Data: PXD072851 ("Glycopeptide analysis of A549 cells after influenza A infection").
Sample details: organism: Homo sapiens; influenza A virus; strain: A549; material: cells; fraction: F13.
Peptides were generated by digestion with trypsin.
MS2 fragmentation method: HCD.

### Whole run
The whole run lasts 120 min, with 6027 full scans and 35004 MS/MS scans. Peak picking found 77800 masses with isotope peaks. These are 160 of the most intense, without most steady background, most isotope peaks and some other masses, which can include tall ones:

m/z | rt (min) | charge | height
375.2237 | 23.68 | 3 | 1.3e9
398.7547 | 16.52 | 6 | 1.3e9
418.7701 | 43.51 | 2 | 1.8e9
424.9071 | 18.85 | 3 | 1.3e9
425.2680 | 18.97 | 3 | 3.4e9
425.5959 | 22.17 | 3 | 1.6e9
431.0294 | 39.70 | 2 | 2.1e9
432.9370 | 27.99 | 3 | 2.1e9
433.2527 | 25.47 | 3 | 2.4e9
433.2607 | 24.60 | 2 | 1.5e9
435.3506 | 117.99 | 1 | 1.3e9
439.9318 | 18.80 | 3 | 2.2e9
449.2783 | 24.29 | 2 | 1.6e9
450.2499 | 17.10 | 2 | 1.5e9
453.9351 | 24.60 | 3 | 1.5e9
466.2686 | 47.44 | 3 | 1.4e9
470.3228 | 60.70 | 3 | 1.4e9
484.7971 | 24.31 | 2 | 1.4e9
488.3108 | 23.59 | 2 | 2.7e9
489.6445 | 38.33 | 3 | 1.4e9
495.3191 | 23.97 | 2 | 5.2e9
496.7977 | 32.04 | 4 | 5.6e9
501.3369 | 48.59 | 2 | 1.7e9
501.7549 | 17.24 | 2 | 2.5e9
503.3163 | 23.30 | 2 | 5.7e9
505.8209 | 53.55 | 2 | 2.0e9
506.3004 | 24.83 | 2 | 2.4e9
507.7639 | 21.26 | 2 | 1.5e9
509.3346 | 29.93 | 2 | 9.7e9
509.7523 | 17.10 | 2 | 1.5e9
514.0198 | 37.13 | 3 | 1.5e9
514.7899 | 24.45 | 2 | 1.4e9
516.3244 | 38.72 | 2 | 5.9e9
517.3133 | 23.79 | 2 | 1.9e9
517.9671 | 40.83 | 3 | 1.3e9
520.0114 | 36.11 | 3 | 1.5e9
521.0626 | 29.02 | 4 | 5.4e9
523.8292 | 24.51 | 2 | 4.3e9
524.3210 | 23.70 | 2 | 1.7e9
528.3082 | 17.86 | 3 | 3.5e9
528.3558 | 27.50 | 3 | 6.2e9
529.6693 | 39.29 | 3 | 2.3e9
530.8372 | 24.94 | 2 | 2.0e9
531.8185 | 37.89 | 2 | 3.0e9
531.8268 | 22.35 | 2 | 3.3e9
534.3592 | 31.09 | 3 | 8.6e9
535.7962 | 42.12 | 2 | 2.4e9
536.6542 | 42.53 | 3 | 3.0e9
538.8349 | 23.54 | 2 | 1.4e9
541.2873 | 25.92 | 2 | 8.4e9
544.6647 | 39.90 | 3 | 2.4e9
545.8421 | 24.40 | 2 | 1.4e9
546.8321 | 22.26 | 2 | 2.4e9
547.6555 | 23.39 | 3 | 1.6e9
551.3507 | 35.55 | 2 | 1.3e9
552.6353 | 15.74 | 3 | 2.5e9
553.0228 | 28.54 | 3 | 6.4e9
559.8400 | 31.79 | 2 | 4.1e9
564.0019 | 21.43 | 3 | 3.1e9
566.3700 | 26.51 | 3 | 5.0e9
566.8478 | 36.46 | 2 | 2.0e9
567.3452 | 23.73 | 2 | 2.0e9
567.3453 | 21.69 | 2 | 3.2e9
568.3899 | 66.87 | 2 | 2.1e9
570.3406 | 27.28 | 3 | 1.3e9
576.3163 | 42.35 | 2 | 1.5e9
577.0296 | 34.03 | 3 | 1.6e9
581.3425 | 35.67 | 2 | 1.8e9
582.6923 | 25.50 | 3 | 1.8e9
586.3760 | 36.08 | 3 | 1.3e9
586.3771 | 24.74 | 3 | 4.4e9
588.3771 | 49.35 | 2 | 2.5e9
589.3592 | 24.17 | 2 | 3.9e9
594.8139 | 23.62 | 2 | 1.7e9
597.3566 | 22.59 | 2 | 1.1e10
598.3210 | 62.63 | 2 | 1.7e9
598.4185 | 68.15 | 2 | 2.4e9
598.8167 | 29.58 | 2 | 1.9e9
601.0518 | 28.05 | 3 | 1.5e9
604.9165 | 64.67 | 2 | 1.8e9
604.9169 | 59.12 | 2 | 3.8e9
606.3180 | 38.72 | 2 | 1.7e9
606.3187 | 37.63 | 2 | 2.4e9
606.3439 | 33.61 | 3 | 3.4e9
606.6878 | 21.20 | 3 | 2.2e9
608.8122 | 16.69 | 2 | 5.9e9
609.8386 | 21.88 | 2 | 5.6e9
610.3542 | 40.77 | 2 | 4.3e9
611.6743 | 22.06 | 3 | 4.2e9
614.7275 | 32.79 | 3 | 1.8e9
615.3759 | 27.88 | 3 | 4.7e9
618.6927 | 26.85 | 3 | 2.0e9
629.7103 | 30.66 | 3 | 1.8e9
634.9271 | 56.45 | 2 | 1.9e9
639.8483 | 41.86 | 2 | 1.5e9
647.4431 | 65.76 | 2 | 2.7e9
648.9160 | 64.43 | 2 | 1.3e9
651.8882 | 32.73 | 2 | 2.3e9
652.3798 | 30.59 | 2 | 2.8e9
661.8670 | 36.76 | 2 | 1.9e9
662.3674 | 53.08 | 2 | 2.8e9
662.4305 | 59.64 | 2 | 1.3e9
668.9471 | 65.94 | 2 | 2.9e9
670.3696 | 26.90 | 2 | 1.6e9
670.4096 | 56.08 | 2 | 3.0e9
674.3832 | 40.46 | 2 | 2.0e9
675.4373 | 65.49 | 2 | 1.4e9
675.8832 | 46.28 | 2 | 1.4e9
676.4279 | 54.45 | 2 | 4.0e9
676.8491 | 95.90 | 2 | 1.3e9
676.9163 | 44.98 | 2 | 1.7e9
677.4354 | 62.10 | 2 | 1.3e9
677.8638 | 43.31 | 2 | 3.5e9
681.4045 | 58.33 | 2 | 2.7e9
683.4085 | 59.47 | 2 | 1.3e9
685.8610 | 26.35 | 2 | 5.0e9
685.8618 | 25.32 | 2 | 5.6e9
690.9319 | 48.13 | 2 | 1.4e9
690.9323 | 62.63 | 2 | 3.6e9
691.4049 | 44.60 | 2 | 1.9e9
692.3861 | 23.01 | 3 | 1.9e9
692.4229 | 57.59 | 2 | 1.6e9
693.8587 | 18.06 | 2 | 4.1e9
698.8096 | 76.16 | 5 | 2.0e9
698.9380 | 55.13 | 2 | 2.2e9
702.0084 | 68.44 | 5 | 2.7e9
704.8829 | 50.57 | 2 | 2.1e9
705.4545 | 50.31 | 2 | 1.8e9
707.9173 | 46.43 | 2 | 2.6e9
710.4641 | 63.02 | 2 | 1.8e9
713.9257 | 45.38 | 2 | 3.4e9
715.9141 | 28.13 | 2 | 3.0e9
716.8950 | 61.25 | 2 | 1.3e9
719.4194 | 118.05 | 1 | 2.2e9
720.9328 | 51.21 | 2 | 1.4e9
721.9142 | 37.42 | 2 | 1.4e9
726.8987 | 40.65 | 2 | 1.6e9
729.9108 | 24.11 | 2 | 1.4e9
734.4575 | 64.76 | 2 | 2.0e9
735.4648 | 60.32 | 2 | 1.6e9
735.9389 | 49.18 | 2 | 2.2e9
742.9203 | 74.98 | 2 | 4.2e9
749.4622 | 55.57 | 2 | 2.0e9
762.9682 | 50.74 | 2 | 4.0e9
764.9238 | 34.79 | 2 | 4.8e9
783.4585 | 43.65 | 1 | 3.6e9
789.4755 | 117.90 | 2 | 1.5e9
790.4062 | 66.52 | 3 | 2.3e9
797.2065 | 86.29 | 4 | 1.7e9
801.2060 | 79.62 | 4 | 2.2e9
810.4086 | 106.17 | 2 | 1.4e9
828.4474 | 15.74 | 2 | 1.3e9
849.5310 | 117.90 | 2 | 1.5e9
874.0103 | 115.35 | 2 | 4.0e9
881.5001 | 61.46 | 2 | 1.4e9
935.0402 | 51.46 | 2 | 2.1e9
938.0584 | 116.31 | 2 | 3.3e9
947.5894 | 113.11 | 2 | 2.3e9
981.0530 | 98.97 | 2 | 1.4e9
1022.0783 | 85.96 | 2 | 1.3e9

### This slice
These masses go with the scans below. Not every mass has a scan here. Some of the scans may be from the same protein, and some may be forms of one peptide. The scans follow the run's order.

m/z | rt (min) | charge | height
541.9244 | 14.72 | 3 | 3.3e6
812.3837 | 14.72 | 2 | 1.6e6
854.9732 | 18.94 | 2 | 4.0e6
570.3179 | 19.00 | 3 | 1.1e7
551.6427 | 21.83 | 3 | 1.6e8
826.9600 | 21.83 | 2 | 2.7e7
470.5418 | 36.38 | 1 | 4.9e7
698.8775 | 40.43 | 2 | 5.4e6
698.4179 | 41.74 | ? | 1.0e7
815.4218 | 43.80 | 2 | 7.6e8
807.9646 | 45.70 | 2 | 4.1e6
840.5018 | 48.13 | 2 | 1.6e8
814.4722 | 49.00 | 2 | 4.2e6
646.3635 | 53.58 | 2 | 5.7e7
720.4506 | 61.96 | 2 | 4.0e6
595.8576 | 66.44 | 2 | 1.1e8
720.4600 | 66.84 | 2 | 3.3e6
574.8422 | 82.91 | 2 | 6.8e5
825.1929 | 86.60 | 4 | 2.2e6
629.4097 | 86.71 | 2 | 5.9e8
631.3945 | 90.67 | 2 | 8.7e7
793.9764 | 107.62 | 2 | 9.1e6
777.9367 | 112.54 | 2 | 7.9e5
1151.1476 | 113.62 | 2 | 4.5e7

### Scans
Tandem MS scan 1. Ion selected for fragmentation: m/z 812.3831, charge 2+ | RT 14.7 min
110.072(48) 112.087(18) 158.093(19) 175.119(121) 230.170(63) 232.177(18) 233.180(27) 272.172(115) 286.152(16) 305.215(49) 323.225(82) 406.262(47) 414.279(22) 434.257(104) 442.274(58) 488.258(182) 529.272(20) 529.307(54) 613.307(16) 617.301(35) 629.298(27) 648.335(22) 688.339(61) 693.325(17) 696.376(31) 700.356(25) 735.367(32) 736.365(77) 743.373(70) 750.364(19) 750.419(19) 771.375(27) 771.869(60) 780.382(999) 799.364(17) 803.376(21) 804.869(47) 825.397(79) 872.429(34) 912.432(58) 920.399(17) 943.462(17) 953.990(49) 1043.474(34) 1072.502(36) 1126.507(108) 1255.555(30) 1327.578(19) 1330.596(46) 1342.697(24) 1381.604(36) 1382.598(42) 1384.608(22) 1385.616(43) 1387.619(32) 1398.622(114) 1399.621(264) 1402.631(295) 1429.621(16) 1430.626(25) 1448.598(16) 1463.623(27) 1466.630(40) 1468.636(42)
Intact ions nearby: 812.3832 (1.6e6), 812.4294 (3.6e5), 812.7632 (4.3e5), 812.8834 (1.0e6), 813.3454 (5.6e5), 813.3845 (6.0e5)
Fragment matches:
  780.382 parent-64^2
  488.258 y4
  175.119 y1
  1126.507 y10-64
  434.257 b1
  825.397 y7
  688.339 y6
  912.432 y8
  305.215 whole tag
  110.072 Imm-H
  406.262 a1
  1072.502 b7-64
  617.301 y5
  1043.474 y9
  872.429 b5-64
  735.367 b4-64
  771.375 a4
  648.335 b3-64
  803.376 parent-18^2
  158.093 y1-17
  112.087 Imm-R-17
  943.462 b6-64
  799.364 b4
  286.152 y2-17
Best candidate: (tmtpro)-EM(ox)MSHAEGQQR (0.90) / (tmtpro)-EMM(ox)SHAEGQQR (0.05)
The peaks do not settle the modification site.
Source protein: Oxysterol-binding protein-related protein 11 (OSBPL11, Q9BXB4)

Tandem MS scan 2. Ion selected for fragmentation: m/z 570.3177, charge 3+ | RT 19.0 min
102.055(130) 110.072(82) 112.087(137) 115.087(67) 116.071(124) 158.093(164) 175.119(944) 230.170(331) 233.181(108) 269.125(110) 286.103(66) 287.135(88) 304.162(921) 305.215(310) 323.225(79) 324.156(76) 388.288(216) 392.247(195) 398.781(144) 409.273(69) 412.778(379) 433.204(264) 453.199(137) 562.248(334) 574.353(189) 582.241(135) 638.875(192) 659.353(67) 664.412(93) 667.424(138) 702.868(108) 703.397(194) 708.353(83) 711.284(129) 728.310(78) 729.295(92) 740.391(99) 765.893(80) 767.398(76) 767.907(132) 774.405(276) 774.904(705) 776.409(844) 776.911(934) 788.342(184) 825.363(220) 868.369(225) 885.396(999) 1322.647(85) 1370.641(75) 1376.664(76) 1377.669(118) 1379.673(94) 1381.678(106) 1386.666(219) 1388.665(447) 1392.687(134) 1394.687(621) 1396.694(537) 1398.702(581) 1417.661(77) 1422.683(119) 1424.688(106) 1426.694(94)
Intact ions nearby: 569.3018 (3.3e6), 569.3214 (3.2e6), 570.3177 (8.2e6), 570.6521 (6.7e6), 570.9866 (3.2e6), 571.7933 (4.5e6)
Fragment matches:
  885.396 y7
  175.119 y1
  304.162 y2
  412.778 b2^2
  562.248 y4
  305.215 whole tag
  433.204 y3
  868.369 y7-17
  392.247 b1
  703.397 b7^2
  638.875 b6^2
  574.353 b5^2
  788.342 y6
  158.093 y1-17
  112.087 Imm-R-17
  453.199 internal PPEE
  582.241 internal PPEEE
  102.055 Imm-E
  711.284 internal PPEEEE
  287.135 y2-17
  324.156 internal PPE
  659.353 y8^2
Best candidate: (tmtpro)-SK(tmtpro)PPEEEER (0.99)
Source protein: Integrator complex subunit 13 (INTS13, Q9NVM9)

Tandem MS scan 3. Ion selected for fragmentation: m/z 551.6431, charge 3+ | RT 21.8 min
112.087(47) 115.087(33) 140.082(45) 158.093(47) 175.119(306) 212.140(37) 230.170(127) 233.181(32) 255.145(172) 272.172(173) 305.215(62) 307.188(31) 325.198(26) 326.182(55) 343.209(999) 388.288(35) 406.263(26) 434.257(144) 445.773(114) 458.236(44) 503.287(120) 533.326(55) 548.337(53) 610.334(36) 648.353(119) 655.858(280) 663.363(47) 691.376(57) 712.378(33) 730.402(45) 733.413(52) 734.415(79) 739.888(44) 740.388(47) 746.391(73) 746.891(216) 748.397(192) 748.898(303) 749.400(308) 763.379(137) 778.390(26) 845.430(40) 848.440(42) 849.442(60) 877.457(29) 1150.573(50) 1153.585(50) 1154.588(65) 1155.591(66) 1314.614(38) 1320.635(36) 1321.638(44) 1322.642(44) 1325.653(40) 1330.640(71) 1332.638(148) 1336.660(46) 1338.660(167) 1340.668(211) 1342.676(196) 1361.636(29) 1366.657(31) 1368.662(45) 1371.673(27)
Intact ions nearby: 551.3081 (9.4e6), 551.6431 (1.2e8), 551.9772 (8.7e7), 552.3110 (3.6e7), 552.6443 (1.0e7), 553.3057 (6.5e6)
Fragment matches:
  343.209 y3
  175.119 y1
  655.858 b6^2
  272.172 y2
  255.145 y2-17
  434.257 b1
  763.379 b4
  503.287 y6^2
  648.353 b3
  445.773 y5^2
  305.215 whole tag
  691.376 b7^2
  533.326 b2
  326.182 y3-17
  548.337 internal DK(tmtpro)
  158.093 y1-17
  112.087 Imm-R-17
  663.363 internal DDK(tmtpro)
  458.236 y4
  610.334 y8^2
  778.390 internal DDK(tmtpro)D
  325.198 y3-18
  406.263 a1
Best candidate: (tmtpro)-EVDDK(tmtpro)DAPR (0.99)
Source protein: Isoform 2 of Splicing regulatory glutamine/lysine-rich protein 1 (SREK1, Q8WXA9-2) (or a close relative)

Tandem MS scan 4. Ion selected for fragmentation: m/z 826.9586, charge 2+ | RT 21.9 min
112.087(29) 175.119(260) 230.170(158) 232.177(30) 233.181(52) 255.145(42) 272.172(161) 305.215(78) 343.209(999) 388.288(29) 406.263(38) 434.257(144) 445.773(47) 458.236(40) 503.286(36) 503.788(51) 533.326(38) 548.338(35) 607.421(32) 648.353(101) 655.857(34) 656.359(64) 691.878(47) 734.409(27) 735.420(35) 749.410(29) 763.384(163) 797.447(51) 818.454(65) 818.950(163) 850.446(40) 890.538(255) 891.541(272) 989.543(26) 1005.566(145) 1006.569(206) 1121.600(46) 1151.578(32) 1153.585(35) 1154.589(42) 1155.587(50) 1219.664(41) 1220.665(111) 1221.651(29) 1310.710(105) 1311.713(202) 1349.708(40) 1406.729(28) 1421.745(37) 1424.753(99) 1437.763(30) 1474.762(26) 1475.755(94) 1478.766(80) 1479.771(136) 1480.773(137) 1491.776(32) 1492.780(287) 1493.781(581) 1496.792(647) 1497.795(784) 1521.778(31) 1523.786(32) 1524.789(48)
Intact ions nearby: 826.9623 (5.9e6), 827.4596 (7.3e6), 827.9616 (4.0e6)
Same neutral mass as scan 3, in a different charge state and at about the same time. Shared peaks include scan 3's b4, b6^2, y1, y2, y3, y4, y5^2 and y6^2.
Fragment matches:
  343.209 y3
  891.541 y5+i
  175.119 y1
  890.538 y5
  763.384 b4
  272.172 y2
  1005.566 y6
  434.257 b1
  1310.710 b6
  648.353 b3
  305.215 whole tag
  818.454 parent-17^2
  445.773 y5^2
  255.145 y2-17
  1219.664 y8
  458.236 y4
  406.263 a1
  533.326 b2
  503.286 y6^2
  655.857 b6^2
  112.087 Imm-R-17
Best candidate: (tmtpro)-EVDDK(tmtpro)DAPR (0.99)
Source protein: Isoform 2 of Splicing regulatory glutamine/lysine-rich protein 1 (SREK1, Q8WXA9-2) (or a close relative)

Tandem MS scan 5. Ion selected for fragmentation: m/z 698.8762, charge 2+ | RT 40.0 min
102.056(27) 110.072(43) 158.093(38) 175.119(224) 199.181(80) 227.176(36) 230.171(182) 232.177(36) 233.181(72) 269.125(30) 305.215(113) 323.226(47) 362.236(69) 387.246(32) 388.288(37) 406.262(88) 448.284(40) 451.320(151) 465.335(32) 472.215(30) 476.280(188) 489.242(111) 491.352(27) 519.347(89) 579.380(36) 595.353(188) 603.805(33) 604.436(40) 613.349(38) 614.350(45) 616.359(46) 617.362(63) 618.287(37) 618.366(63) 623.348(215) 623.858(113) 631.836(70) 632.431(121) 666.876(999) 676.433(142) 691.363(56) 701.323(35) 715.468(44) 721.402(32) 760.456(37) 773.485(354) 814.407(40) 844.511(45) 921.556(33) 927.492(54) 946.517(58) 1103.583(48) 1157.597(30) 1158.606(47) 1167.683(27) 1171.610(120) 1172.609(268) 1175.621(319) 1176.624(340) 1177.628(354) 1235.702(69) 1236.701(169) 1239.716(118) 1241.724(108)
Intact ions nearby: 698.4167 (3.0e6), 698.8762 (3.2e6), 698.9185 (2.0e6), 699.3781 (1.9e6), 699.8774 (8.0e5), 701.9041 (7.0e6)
Fragment matches:
  666.876 parent-64^2
  175.119 y1
  632.431 b3
  305.215 whole tag
  489.242 y4
  519.347 b2
  406.262 b1
  927.492 y8-64
  844.511 b5-64
  715.468 b4-64
  604.436 a3
  814.407 y7-64
  158.093 y1-17
  618.287 y5
  701.323 y6-64
  472.215 y4-17
  491.352 a2
  102.056 Imm-E
Best candidate: (tmtpro)-TLLM(ox)ENAER (0.90)
Source protein: Integrator complex subunit 13 (INTS13, Q9NVM9)

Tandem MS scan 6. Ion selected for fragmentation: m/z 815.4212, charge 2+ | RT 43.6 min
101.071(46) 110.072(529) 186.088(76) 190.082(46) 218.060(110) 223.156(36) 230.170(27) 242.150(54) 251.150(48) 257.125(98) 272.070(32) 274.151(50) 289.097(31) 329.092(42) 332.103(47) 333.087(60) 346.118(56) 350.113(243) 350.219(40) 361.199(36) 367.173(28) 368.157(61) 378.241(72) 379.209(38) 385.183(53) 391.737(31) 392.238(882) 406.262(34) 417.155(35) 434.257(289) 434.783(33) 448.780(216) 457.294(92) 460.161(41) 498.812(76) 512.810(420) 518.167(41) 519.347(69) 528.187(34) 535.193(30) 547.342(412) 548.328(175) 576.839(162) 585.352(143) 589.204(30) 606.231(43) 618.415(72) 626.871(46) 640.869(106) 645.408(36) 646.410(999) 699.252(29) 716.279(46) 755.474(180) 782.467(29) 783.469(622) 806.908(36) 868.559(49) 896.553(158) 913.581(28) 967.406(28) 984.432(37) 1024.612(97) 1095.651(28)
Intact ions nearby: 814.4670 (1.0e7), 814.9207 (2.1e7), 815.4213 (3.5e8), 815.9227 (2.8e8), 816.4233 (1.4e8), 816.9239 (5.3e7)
Fragment matches:
  646.410 b3
  783.469 b4
  110.072 Imm-H
  512.810 b6^2
  547.342 b2
  434.257 b1
  350.113 y3
  755.474 a4
  548.328 b7^2
  576.839 b8^2
  896.553 b5
  218.060 internal C(cam)G
  640.869 b9^2
  257.125 internal QAG
  1024.612 b6
  186.088 internal GQ
  618.415 a3
  519.347 a2
  333.087 y3-17
  346.118 internal GQC(cam)
  242.150 internal IQ
  385.183 internal QAGQ
  868.559 a5
  251.150 internal HI
  332.103 y3-18
  190.082 y2
  101.071 Imm-Q
  606.231 y6
  460.161 y4-18
  518.167 y5-17
  350.219 internal IVH
  379.209 internal HIQ
  984.432 y9
  223.156 internal HI-28
  806.908 parent-17^2
  417.155 internal AGQC(cam)
  406.262 a1
  289.097 internal QC(cam)
  589.204 y6-17
  535.193 y5
  967.406 y9-17
  1095.651 b7
Best candidate: (tmtpro)-EIVHIQAGQC(cam)GN (0.55) / (tmtpro)-EIVHLQAGQC(cam)GN (0.45)
These differ only by I and L, which have the same mass.
Source protein: Tubulin beta-3 chain (TUBB3, Q13509) (or a close relative)

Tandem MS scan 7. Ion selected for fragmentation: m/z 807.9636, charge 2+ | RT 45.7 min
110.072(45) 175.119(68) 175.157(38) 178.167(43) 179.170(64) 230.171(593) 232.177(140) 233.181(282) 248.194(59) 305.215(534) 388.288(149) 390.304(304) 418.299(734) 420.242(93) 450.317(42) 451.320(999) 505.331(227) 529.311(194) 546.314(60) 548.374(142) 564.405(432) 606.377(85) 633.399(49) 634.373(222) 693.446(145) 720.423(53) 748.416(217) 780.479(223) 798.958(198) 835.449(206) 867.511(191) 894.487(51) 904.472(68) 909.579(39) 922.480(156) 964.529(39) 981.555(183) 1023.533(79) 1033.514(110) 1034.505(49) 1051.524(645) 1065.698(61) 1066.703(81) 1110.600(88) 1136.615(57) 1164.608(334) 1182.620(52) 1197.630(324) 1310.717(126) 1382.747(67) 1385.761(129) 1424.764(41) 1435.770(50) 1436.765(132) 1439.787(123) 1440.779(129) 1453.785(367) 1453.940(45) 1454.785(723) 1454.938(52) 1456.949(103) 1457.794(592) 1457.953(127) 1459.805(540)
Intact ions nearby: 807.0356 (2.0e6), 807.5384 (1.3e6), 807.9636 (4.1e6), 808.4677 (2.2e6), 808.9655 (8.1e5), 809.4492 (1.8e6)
Fragment matches:
  451.320 y1
  418.299 b1
  1051.524 b7
  305.215 whole tag
  564.405 y2
  1164.608 b8
  1197.630 y8
  390.304 a1
  505.331 b2
  780.479 y4
  634.373 b3
  748.416 b4
  835.449 b5
  798.958 parent-18^2
  867.511 y5
  981.555 y6
  922.480 b6
  693.446 y3
  1033.514 b7-18
  1110.600 y7
  606.377 a3
  1023.533 a7
  904.472 b6-18
  1136.615 a8
  720.423 a4
  894.487 a6
  1034.505 b7-17
  964.529 y6-17
Best candidate: (tmtpro)-LSENSSEIK(tmtpro) (0.99)
Source protein: Vacuolar protein sorting-associated protein 8 homolog (VPS8, Q8N3P4)

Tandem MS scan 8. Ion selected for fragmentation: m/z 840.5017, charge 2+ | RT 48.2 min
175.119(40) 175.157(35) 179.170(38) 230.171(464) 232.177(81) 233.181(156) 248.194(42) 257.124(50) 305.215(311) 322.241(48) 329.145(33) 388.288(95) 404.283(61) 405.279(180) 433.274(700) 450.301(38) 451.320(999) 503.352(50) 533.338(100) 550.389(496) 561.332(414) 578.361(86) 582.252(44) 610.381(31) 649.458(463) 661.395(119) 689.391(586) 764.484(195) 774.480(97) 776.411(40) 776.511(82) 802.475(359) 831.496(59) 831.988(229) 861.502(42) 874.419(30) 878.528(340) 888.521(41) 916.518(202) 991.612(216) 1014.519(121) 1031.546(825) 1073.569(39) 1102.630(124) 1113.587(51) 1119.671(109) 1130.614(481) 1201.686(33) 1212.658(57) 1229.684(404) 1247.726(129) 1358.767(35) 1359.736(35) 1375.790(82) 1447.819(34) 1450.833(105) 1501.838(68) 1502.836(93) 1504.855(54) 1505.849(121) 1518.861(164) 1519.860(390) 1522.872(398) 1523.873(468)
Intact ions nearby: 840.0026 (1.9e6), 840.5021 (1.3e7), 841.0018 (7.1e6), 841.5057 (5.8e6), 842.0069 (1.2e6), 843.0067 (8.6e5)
Fragment matches:
  451.320 y1
  1031.546 b6
  433.274 b1
  689.391 b3
  550.389 y2
  1130.614 b7
  649.458 y3
  561.332 b2
  1229.684 b8
  802.475 b4
  878.528 y5
  305.215 whole tag
  831.988 parent-17^2
  991.612 y6
  916.518 b5
  764.484 y4
  405.279 a1
  1247.726 y8
  1014.519 b6-17
  661.395 a3
  1119.671 y7
  533.338 a2
  774.480 a4
  831.496 parent-18^2
  1212.658 b8-17
  1113.587 b7-17
  257.124 internal QQ
  861.502 y5-17
  888.521 a5
  329.145 internal NDV
  1201.686 a8
Best candidate: (tmtpro)-QQQLNDVVK(tmtpro) (0.99)
Source protein: Coilin (COIL, P38432)

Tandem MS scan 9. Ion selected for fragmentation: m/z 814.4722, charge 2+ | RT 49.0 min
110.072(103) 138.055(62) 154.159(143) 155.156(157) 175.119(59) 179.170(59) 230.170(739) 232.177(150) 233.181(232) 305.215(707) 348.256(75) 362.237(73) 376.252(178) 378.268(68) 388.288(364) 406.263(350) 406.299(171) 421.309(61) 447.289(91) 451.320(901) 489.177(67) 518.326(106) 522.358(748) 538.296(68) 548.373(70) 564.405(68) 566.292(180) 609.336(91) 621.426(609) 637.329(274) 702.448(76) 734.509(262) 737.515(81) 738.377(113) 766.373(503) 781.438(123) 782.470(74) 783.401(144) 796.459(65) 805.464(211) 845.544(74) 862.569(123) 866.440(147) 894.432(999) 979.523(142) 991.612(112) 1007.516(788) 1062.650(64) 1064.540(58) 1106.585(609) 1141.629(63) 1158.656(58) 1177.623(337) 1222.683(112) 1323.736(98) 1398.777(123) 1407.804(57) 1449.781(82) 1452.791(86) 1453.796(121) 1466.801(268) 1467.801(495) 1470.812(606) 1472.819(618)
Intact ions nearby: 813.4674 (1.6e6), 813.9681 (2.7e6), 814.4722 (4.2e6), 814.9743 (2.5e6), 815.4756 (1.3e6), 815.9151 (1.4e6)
Fragment matches:
  894.432 b5
  451.320 y1
  1007.516 b6
  522.358 y2
  305.215 whole tag
  1106.585 b7
  621.426 y3
  766.373 b4
  406.263 b1
  1177.623 b8
  637.329 b3
  734.509 y4
  805.464 parent-18^2
  566.292 b2
  866.440 a5
  979.523 a6
  862.569 y5
  738.377 a4
  1222.683 y8
  991.612 y6
  609.336 a3
  845.544 y5-17
  378.268 a1
  538.296 a2
  489.177 internal C(cam)AEQ
  1062.650 y7
Best candidate: (tmtpro)-TC(cam)AEQIVAK(tmtpro) (0.99)
Source protein: Rho guanine nucleotide exchange factor 12 (ARHGEF12, Q9NZN5)

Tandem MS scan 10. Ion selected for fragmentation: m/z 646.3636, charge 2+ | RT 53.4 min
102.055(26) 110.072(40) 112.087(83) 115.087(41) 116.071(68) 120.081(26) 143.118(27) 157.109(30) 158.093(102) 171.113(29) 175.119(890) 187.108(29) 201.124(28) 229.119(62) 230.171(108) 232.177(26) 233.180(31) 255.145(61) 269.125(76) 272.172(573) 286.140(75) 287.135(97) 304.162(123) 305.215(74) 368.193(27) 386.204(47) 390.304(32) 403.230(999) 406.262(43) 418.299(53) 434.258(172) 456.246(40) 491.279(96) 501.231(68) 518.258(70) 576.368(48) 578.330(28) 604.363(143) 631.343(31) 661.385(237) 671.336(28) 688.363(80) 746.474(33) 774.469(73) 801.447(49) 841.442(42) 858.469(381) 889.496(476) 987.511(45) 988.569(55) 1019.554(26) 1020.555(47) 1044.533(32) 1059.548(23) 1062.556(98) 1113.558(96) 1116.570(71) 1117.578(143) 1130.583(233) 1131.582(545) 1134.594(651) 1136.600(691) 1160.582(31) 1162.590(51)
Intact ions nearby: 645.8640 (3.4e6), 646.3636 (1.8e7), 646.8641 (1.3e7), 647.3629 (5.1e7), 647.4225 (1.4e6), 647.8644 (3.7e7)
Fragment matches:
  403.230 y3
  175.119 y1
  889.496 b6
  858.469 y8
  661.385 b4
  434.258 b1
  604.363 b3
  304.162 y2
  158.093 y1-17
  287.135 y2-17
  491.279 b2
  112.087 Imm-R-17
  688.363 y6
  286.140 internal GLD
  305.215 whole tag
  774.469 b5
  518.258 y4
  501.231 y4-17
  229.119 internal LD
  988.569 b7
  801.447 y7
  576.368 a3
  386.204 y3-17
  406.262 a1
  841.442 y8-17
  746.474 a5
  631.343 y5
  157.109 y1-18
  171.113 internal GL
  671.336 y6-17
  201.124 internal LD-28
  143.118 internal GL-28
  102.055 Imm-E
Best candidate: (tmtpro)-EGLGLDVER (0.99)
Source protein: NF-kappa-B-repressing factor (NKRF, O15226)

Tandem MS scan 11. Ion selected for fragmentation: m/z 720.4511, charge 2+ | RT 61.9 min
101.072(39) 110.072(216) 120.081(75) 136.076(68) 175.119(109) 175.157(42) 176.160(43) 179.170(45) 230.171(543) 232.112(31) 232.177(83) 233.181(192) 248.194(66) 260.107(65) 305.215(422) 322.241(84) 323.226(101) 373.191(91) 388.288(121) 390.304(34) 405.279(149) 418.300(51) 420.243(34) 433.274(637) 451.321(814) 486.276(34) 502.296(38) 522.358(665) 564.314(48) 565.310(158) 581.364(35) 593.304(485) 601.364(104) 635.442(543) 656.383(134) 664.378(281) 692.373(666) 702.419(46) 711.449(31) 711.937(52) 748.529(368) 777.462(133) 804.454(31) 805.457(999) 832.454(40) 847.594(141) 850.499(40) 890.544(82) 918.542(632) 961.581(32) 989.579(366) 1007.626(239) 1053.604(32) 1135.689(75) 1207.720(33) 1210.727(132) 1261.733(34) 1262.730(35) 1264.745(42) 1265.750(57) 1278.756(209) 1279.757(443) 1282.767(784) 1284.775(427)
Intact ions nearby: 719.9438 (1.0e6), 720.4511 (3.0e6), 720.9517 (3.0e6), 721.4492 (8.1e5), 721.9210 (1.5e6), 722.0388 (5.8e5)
Fragment matches:
  805.457 b4
  451.321 y1
  692.373 b3
  522.358 y2
  433.274 b1
  918.542 b5
  635.442 y3
  593.304 b2
  305.215 whole tag
  748.529 y4
  989.579 b6
  664.378 a3
  1007.626 y6
  565.310 a2
  405.279 a1
  847.594 y5
  777.462 a4
  373.191 internal C(cam)VL
  890.544 a5
  260.107 internal C(cam)V
  711.937 parent-17^2
  101.072 Imm-Q
  486.276 internal C(cam)VLL
  961.581 a6
  232.112 internal C(cam)V-28
  711.449 parent-18^2
Best candidate: (tmtpro)-QC(cam)VLLAK(tmtpro) (0.99)
Source protein: Tetratricopeptide repeat protein 28 (TTC28, Q96AY4)

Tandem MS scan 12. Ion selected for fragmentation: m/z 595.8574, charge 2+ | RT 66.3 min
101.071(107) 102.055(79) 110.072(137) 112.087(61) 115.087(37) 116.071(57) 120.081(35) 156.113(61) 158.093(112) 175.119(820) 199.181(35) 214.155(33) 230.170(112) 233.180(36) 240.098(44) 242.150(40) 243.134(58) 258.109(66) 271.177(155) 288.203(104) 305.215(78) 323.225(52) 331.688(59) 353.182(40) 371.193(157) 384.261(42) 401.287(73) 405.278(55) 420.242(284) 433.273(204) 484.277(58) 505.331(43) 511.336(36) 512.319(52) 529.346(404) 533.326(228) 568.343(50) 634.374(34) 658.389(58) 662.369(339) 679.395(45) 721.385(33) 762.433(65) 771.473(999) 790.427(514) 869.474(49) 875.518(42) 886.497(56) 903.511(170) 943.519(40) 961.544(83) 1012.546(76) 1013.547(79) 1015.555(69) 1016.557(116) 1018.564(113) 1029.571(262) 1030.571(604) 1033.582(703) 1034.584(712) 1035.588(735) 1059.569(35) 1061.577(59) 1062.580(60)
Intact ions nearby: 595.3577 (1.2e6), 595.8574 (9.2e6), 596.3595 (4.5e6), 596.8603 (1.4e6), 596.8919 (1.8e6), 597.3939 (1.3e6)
Fragment matches:
  771.473 y6
  175.119 y1
  790.427 b4
  529.346 y4
  662.369 b3
  420.242 b1
  533.326 b2
  903.511 b5
  371.193 internal IEQ
  271.177 y2-17
  158.093 y1-17
  101.071 Imm-Q
  288.203 y2
  102.055 Imm-E
  305.215 whole tag
  401.287 y3
  258.109 internal EQ
  762.433 a4
  112.087 Imm-R-17
  658.389 y5
  243.134 internal IE
  484.277 internal IEQI
  512.319 y4-17
  240.098 internal EQ-18
  505.331 a2
  384.261 y3-17
  875.518 a5
  242.150 internal QI
  353.182 internal IEQ-18
  511.336 y4-18
  634.374 a3
  214.155 internal QI-28
Best candidate: (tmtpro)-DIEQIIR (0.99)
Source protein: NF-kappa-B-repressing factor (NKRF, O15226)

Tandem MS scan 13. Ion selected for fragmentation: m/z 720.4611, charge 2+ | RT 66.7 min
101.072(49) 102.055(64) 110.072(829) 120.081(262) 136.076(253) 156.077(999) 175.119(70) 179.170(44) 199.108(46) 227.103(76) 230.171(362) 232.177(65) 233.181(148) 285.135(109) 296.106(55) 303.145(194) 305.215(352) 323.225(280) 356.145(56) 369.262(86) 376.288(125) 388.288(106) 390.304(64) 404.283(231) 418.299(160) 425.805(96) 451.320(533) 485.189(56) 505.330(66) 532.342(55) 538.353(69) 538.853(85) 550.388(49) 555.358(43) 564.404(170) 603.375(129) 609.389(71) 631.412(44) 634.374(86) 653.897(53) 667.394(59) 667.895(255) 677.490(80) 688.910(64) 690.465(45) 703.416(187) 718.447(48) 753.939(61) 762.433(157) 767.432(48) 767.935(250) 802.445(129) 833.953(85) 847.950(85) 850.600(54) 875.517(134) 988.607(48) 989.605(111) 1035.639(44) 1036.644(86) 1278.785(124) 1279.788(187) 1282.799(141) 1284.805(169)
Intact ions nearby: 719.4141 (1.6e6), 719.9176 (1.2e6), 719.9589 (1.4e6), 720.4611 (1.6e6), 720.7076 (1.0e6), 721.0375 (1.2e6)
Fragment matches:
  451.320 y1
  305.215 whole tag
  418.299 b1
  989.605 b7
  609.389 y3
  538.353 y2
  390.304 a1
  532.342 b2
  718.447 b4
  631.412 b3
Best candidate: (tmtpro)-LNVSLASK(tmtpro) (0.90)
Source protein: Shugoshin 2 (SGO2, Q562F6)
Further peaks fit a co-eluting peptide: (tmtpro)-VTEQLLK(tmtpro) (2+, m/z 719.96): b2 505.330, y2 564.404, b3 634.374, y3 677.490, b4 762.433, b5 875.517, b6 988.607, y6 1035.639

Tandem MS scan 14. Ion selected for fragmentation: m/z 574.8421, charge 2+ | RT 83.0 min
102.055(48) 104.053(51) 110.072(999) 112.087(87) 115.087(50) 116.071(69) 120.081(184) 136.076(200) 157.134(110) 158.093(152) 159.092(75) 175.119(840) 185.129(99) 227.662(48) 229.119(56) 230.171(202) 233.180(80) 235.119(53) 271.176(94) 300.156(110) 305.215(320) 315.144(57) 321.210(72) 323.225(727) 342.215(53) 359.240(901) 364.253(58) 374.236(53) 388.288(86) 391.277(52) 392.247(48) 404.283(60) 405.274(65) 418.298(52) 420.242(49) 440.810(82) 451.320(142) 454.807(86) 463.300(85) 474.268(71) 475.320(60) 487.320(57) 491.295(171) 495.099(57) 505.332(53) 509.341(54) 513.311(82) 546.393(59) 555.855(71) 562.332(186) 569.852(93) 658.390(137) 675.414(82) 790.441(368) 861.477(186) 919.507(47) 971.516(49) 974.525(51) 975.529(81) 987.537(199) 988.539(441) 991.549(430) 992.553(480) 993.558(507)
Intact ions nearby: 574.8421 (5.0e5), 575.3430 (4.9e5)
Fragment matches:
  359.240 y3
  175.119 y1
  790.441 b4
  305.215 whole tag
  562.332 b2
  861.477 b5
  491.295 b1
  158.093 y1-17
  658.390 y6
  300.156 internal ALD
  271.176 y2-17
  112.087 Imm-R-17
  463.300 a1
  675.414 b3
  159.092 Imm-W
  474.268 y4
  342.215 y3-17
Best candidate: (tmtpro)-WALDALR (0.99)
Source protein: Rho guanine nucleotide exchange factor 12 (ARHGEF12, Q9NZN5)

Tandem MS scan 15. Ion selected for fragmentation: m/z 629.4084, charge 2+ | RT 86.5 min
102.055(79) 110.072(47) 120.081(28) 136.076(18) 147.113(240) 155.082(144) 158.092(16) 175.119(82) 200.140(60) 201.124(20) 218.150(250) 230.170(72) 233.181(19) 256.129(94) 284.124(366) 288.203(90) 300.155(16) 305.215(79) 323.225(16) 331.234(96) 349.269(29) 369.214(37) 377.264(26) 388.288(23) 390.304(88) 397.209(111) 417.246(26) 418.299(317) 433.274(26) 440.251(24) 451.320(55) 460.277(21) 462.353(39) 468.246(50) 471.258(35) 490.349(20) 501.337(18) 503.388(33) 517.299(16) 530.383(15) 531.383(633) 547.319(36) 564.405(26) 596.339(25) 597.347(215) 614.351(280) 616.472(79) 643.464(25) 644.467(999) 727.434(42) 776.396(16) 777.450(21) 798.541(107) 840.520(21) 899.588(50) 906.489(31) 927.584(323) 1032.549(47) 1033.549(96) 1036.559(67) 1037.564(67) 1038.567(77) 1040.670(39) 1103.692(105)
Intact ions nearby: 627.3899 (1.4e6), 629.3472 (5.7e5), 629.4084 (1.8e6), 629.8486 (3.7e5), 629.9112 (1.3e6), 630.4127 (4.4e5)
Fragment matches:
  644.467 b3
  531.383 b2
  418.299 b1
  614.351 y4
  390.304 a1
  175.119 y1
  616.472 a3
  305.215 whole tag
  727.434 y5
  503.388 a2
  596.339 y4-18
  840.520 y6
  517.299 y3
  158.092 y1-17
Best candidate: (tmtpro)-LLIPRWR (0.55) / another sequence or form (0.45)
Source protein: Putative uncharacterized protein encoded by LINC00479 (LINC00479, Q96M42), if the peptide is right

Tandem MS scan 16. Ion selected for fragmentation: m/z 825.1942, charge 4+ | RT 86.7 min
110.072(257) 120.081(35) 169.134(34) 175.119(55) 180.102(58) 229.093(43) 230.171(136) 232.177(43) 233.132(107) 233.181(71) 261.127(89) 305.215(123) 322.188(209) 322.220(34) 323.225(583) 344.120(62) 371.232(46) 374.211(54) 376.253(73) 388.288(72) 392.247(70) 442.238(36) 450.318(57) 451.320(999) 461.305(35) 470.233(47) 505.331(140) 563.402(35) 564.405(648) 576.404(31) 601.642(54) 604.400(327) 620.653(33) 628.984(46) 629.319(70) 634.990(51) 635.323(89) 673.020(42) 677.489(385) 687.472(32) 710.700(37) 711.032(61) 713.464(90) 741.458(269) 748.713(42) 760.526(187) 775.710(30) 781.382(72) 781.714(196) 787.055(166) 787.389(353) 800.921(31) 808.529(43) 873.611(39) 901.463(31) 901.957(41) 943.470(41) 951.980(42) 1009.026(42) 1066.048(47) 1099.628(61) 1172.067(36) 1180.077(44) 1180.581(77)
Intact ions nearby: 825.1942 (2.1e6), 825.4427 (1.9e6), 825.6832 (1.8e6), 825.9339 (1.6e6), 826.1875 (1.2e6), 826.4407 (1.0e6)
Fragment matches: none
Best candidate: unassigned

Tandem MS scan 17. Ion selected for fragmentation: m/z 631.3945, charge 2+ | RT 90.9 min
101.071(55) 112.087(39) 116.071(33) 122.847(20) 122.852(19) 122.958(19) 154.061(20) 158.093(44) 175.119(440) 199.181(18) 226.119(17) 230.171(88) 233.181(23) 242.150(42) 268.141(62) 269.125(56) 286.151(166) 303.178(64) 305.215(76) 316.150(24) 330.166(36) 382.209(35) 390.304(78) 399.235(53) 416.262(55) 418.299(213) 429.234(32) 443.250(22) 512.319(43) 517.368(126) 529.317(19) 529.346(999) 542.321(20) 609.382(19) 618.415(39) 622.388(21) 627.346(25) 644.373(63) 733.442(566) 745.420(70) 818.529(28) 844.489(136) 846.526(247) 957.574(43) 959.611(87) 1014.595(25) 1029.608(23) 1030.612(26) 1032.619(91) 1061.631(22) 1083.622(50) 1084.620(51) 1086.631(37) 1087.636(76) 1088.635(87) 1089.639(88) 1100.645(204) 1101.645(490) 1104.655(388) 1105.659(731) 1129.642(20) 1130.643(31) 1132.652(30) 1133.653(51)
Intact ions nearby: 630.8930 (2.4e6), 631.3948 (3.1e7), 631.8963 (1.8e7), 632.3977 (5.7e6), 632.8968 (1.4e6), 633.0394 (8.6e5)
Fragment matches:
  529.346 y4
  733.442 b4
  175.119 y1
  846.526 b5
  418.299 b1
  286.151 y2-17
  844.489 y7
  517.368 b2
  959.611 b6
  390.304 a1
  305.215 whole tag
  745.420 y6
  303.178 y2
  644.373 y5
  101.071 Imm-Q
  416.262 y3
  399.235 y3-17
  158.093 y1-17
  512.319 y4-17
  242.150 internal LQ
  112.087 Imm-R-17
  618.415 b3
  330.166 internal TDL
  429.234 internal VTDL
  818.529 a5
  627.346 y5-17
  316.150 internal VTD
  443.250 internal TDLL
  622.388 parent-18^2
Best candidate: (tmtpro)-LVTDLLQR (0.99)
Source protein: Inhibitor of nuclear factor kappa-B kinase-interacting protein (IKBIP, Q70UQ0)

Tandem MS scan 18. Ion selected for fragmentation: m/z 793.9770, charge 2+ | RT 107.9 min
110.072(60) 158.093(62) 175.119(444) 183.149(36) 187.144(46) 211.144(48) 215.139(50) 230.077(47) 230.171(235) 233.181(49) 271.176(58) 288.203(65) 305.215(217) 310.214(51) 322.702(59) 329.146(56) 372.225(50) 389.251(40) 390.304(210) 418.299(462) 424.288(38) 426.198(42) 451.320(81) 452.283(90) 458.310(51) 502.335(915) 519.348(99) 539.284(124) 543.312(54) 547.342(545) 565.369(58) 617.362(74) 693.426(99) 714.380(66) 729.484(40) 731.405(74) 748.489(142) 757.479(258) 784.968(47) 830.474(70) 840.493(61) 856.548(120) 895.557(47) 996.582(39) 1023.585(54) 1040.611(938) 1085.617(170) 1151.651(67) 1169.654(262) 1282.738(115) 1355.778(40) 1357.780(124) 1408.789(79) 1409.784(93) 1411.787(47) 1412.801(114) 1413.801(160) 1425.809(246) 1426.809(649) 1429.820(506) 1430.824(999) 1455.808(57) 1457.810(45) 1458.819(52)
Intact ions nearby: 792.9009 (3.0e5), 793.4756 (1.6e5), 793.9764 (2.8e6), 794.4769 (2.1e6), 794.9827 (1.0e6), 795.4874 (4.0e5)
Fragment matches:
  1040.611 y9
  502.335 y4
  547.342 b2
  418.299 b1
  175.119 y1
  1169.654 y10
  757.479 b4
  305.215 whole tag
  390.304 a1
  1085.617 b7
  539.284 internal PLVND
  856.548 b5
  519.348 a2
  617.362 y5
  731.405 y6
  830.474 y7
  1151.651 y10-18
  714.380 y6-17
  288.203 y2
  158.093 y1-17
  271.176 y2-17
  329.146 internal VND
  1023.585 y9-17
  310.214 internal PLV
  215.139 internal LT
  372.225 y3-17
  211.144 internal PL
  230.077 internal ND
  784.968 parent-18^2
  187.144 internal LT-28
  729.484 a4
  389.251 y3
  183.149 internal PL-28
Best candidate: (tmtpro)-LEPLVNDLTLR (0.99)
Source protein: Inhibitor of nuclear factor kappa-B kinase-interacting protein (IKBIP, Q70UQ0)
Further peaks fit a co-eluting peptide: (tmtpro)-FIQFPLSK(tmtpro) (2+, m/z 794.49): y1 451.320, b2 565.369, b3 693.426, y4 748.489, b4 840.493, y5 895.557

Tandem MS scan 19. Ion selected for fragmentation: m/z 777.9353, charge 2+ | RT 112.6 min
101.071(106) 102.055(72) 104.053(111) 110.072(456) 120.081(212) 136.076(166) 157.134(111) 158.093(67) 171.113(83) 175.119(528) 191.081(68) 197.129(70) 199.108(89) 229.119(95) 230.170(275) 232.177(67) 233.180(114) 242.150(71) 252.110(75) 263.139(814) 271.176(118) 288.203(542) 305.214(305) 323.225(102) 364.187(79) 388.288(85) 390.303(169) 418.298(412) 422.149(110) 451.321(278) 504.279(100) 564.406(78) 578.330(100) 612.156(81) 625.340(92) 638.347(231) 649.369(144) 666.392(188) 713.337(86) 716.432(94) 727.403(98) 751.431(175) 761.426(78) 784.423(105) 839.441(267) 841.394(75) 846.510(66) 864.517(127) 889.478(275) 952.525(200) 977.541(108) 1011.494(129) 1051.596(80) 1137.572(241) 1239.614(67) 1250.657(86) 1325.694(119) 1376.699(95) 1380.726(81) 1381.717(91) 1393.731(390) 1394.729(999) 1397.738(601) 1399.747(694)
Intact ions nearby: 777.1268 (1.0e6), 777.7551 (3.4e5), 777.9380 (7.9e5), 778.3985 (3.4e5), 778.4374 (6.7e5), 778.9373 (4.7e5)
Fragment matches:
  288.203 y2
  175.119 y1
  418.298 b1
  305.214 whole tag
  889.478 y7-17
  839.441 b4
  1137.572 y9
  952.525 b5
  390.303 a1
  649.369 b3
  271.176 y2-17
  422.149 internal C(cam)AW(kyn)
  977.541 y8
  504.279 y4
  578.330 b2
  716.432 y6
  1051.596 b6
  102.055 Imm-E
  158.093 y1-17
Best candidate: (tmtpro)-LC(cam)AW(kyn)LVSELR (0.90)
Source protein: Protein FAM98A (FAM98A, Q8NCA5)

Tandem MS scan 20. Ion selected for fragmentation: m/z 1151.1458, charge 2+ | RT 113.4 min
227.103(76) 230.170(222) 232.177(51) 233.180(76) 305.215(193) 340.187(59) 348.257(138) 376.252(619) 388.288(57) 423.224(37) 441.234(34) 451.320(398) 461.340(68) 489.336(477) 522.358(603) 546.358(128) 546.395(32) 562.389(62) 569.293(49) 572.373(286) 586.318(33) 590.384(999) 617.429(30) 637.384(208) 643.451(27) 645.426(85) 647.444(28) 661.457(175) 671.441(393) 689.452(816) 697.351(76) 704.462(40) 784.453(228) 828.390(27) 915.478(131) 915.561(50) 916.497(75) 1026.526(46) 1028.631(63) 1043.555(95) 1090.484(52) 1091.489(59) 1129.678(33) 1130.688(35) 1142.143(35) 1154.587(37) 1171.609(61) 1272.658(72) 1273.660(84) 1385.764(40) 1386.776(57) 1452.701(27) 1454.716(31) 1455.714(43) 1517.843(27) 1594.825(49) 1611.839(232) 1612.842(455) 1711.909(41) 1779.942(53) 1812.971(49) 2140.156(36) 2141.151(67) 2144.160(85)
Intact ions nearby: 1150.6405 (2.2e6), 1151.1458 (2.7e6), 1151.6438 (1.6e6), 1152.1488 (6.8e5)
Fragment matches:
  590.384 b3
  689.452 b4
  376.252 b1
  522.358 y2
  489.336 b2
  1612.842 y11+i
  451.320 y1
  671.441 b4-18
  572.373 b3-18
  1611.839 y11
  784.453 y4
  637.384 y3
  305.215 whole tag
  661.457 a4
  348.257 a1
  1043.555 y6
  1273.660 y8+i
  697.351 internal PELTQQ
  227.103 internal PE
  1272.658 y8
  461.340 a2
  1028.631 b7
  562.389 a3
  1171.609 y7
  340.187 internal PEL
  569.293 internal PELTQ
  1594.825 y11-17
  1026.526 y6-17
  1154.587 y7-17
  1130.688 b8+i
  441.234 internal PELT
  1129.678 b8
Best candidate: (tmtpro)-ALTVPELTQQMFDAK(tmtpro) picked at isotope +1 (0.90)
Source protein: Tubulin beta-3 chain (TUBB3, Q13509) (or a close relative)

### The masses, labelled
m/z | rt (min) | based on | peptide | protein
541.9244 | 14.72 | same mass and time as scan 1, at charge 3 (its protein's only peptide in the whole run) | (tmtpro)-EM(ox)MSHAEGQQR (site uncertain) | OSBPL11 (rests on one peptide)
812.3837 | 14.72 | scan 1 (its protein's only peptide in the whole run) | (tmtpro)-EM(ox)MSHAEGQQR (site uncertain) | OSBPL11 (rests on one peptide)
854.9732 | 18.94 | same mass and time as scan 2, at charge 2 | (tmtpro)-SK(tmtpro)PPEEEER | INTS13
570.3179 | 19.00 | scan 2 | (tmtpro)-SK(tmtpro)PPEEEER | INTS13
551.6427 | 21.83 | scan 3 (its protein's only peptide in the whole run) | (tmtpro)-EVDDK(tmtpro)DAPR | SREK1 (or a close relative) (rests on one peptide)
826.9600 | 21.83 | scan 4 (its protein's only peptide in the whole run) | (tmtpro)-EVDDK(tmtpro)DAPR | SREK1 (or a close relative) (rests on one peptide)
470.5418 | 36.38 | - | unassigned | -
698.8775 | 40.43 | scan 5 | (tmtpro)-TLLM(ox)ENAER | INTS13
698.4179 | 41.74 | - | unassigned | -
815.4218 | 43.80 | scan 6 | (tmtpro)-EIVHIQAGQC(cam)GN (I or L uncertain) | TUBB3 (or a close relative)
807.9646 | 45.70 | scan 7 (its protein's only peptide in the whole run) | (tmtpro)-LSENSSEIK(tmtpro) | VPS8 (rests on one peptide)
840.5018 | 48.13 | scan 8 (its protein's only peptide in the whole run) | (tmtpro)-QQQLNDVVK(tmtpro) | COIL (rests on one peptide)
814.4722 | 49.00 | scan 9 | (tmtpro)-TC(cam)AEQIVAK(tmtpro) | ARHGEF12
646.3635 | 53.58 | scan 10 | (tmtpro)-EGLGLDVER | NKRF
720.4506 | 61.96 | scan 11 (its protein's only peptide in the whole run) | (tmtpro)-QC(cam)VLLAK(tmtpro) | TTC28 (rests on one peptide)
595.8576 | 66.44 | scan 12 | (tmtpro)-DIEQIIR | NKRF
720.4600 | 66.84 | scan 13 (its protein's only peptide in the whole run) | (tmtpro)-LNVSLASK(tmtpro) | SGO2 (rests on one peptide)
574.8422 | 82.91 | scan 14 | (tmtpro)-WALDALR | ARHGEF12
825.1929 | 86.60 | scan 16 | unassigned | -
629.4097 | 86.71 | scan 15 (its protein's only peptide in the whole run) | (tmtpro)-LLIPRWR (uncertain) | LINC00479, if the peptide is right (rests on one peptide)
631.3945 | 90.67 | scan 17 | (tmtpro)-LVTDLLQR | IKBIP
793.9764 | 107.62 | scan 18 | (tmtpro)-LEPLVNDLTLR | IKBIP
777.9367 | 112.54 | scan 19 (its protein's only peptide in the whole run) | (tmtpro)-LC(cam)AW(kyn)LVSELR | FAM98A (rests on one peptide)
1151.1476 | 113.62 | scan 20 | (tmtpro)-ALTVPELTQQMFDAK(tmtpro) picked at isotope +1 | TUBB3 (or a close relative)

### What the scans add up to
- Scans 2 and 5: 2 peptides of Integrator complex subunit 13 (INTS13, Q9NVM9). These scans cover residues 145-153 and 562-570 of its 706 residues.
- Scans 6 and 20: 2 peptides of Tubulin beta-3 chain (TUBB3, Q13509). These scans cover residues 3-14 and 283-297 of its 450 residues. Each could also come from a close relative.
- Scans 9 and 14: 2 peptides of Rho guanine nucleotide exchange factor 12 (ARHGEF12, Q9NZN5). These scans cover residues 517-525 and 1248-1254 of its 1544 residues.
- Scans 10 and 12: 2 peptides of NF-kappa-B-repressing factor (NKRF, O15226). These scans cover residues 589-597 and 605-611 of its 690 residues.
- Scans 17 and 18: 2 peptides of Inhibitor of nuclear factor kappa-B kinase-interacting protein (IKBIP, Q70UQ0). These scans cover residues 294-304 and 308-315 of its 350 residues.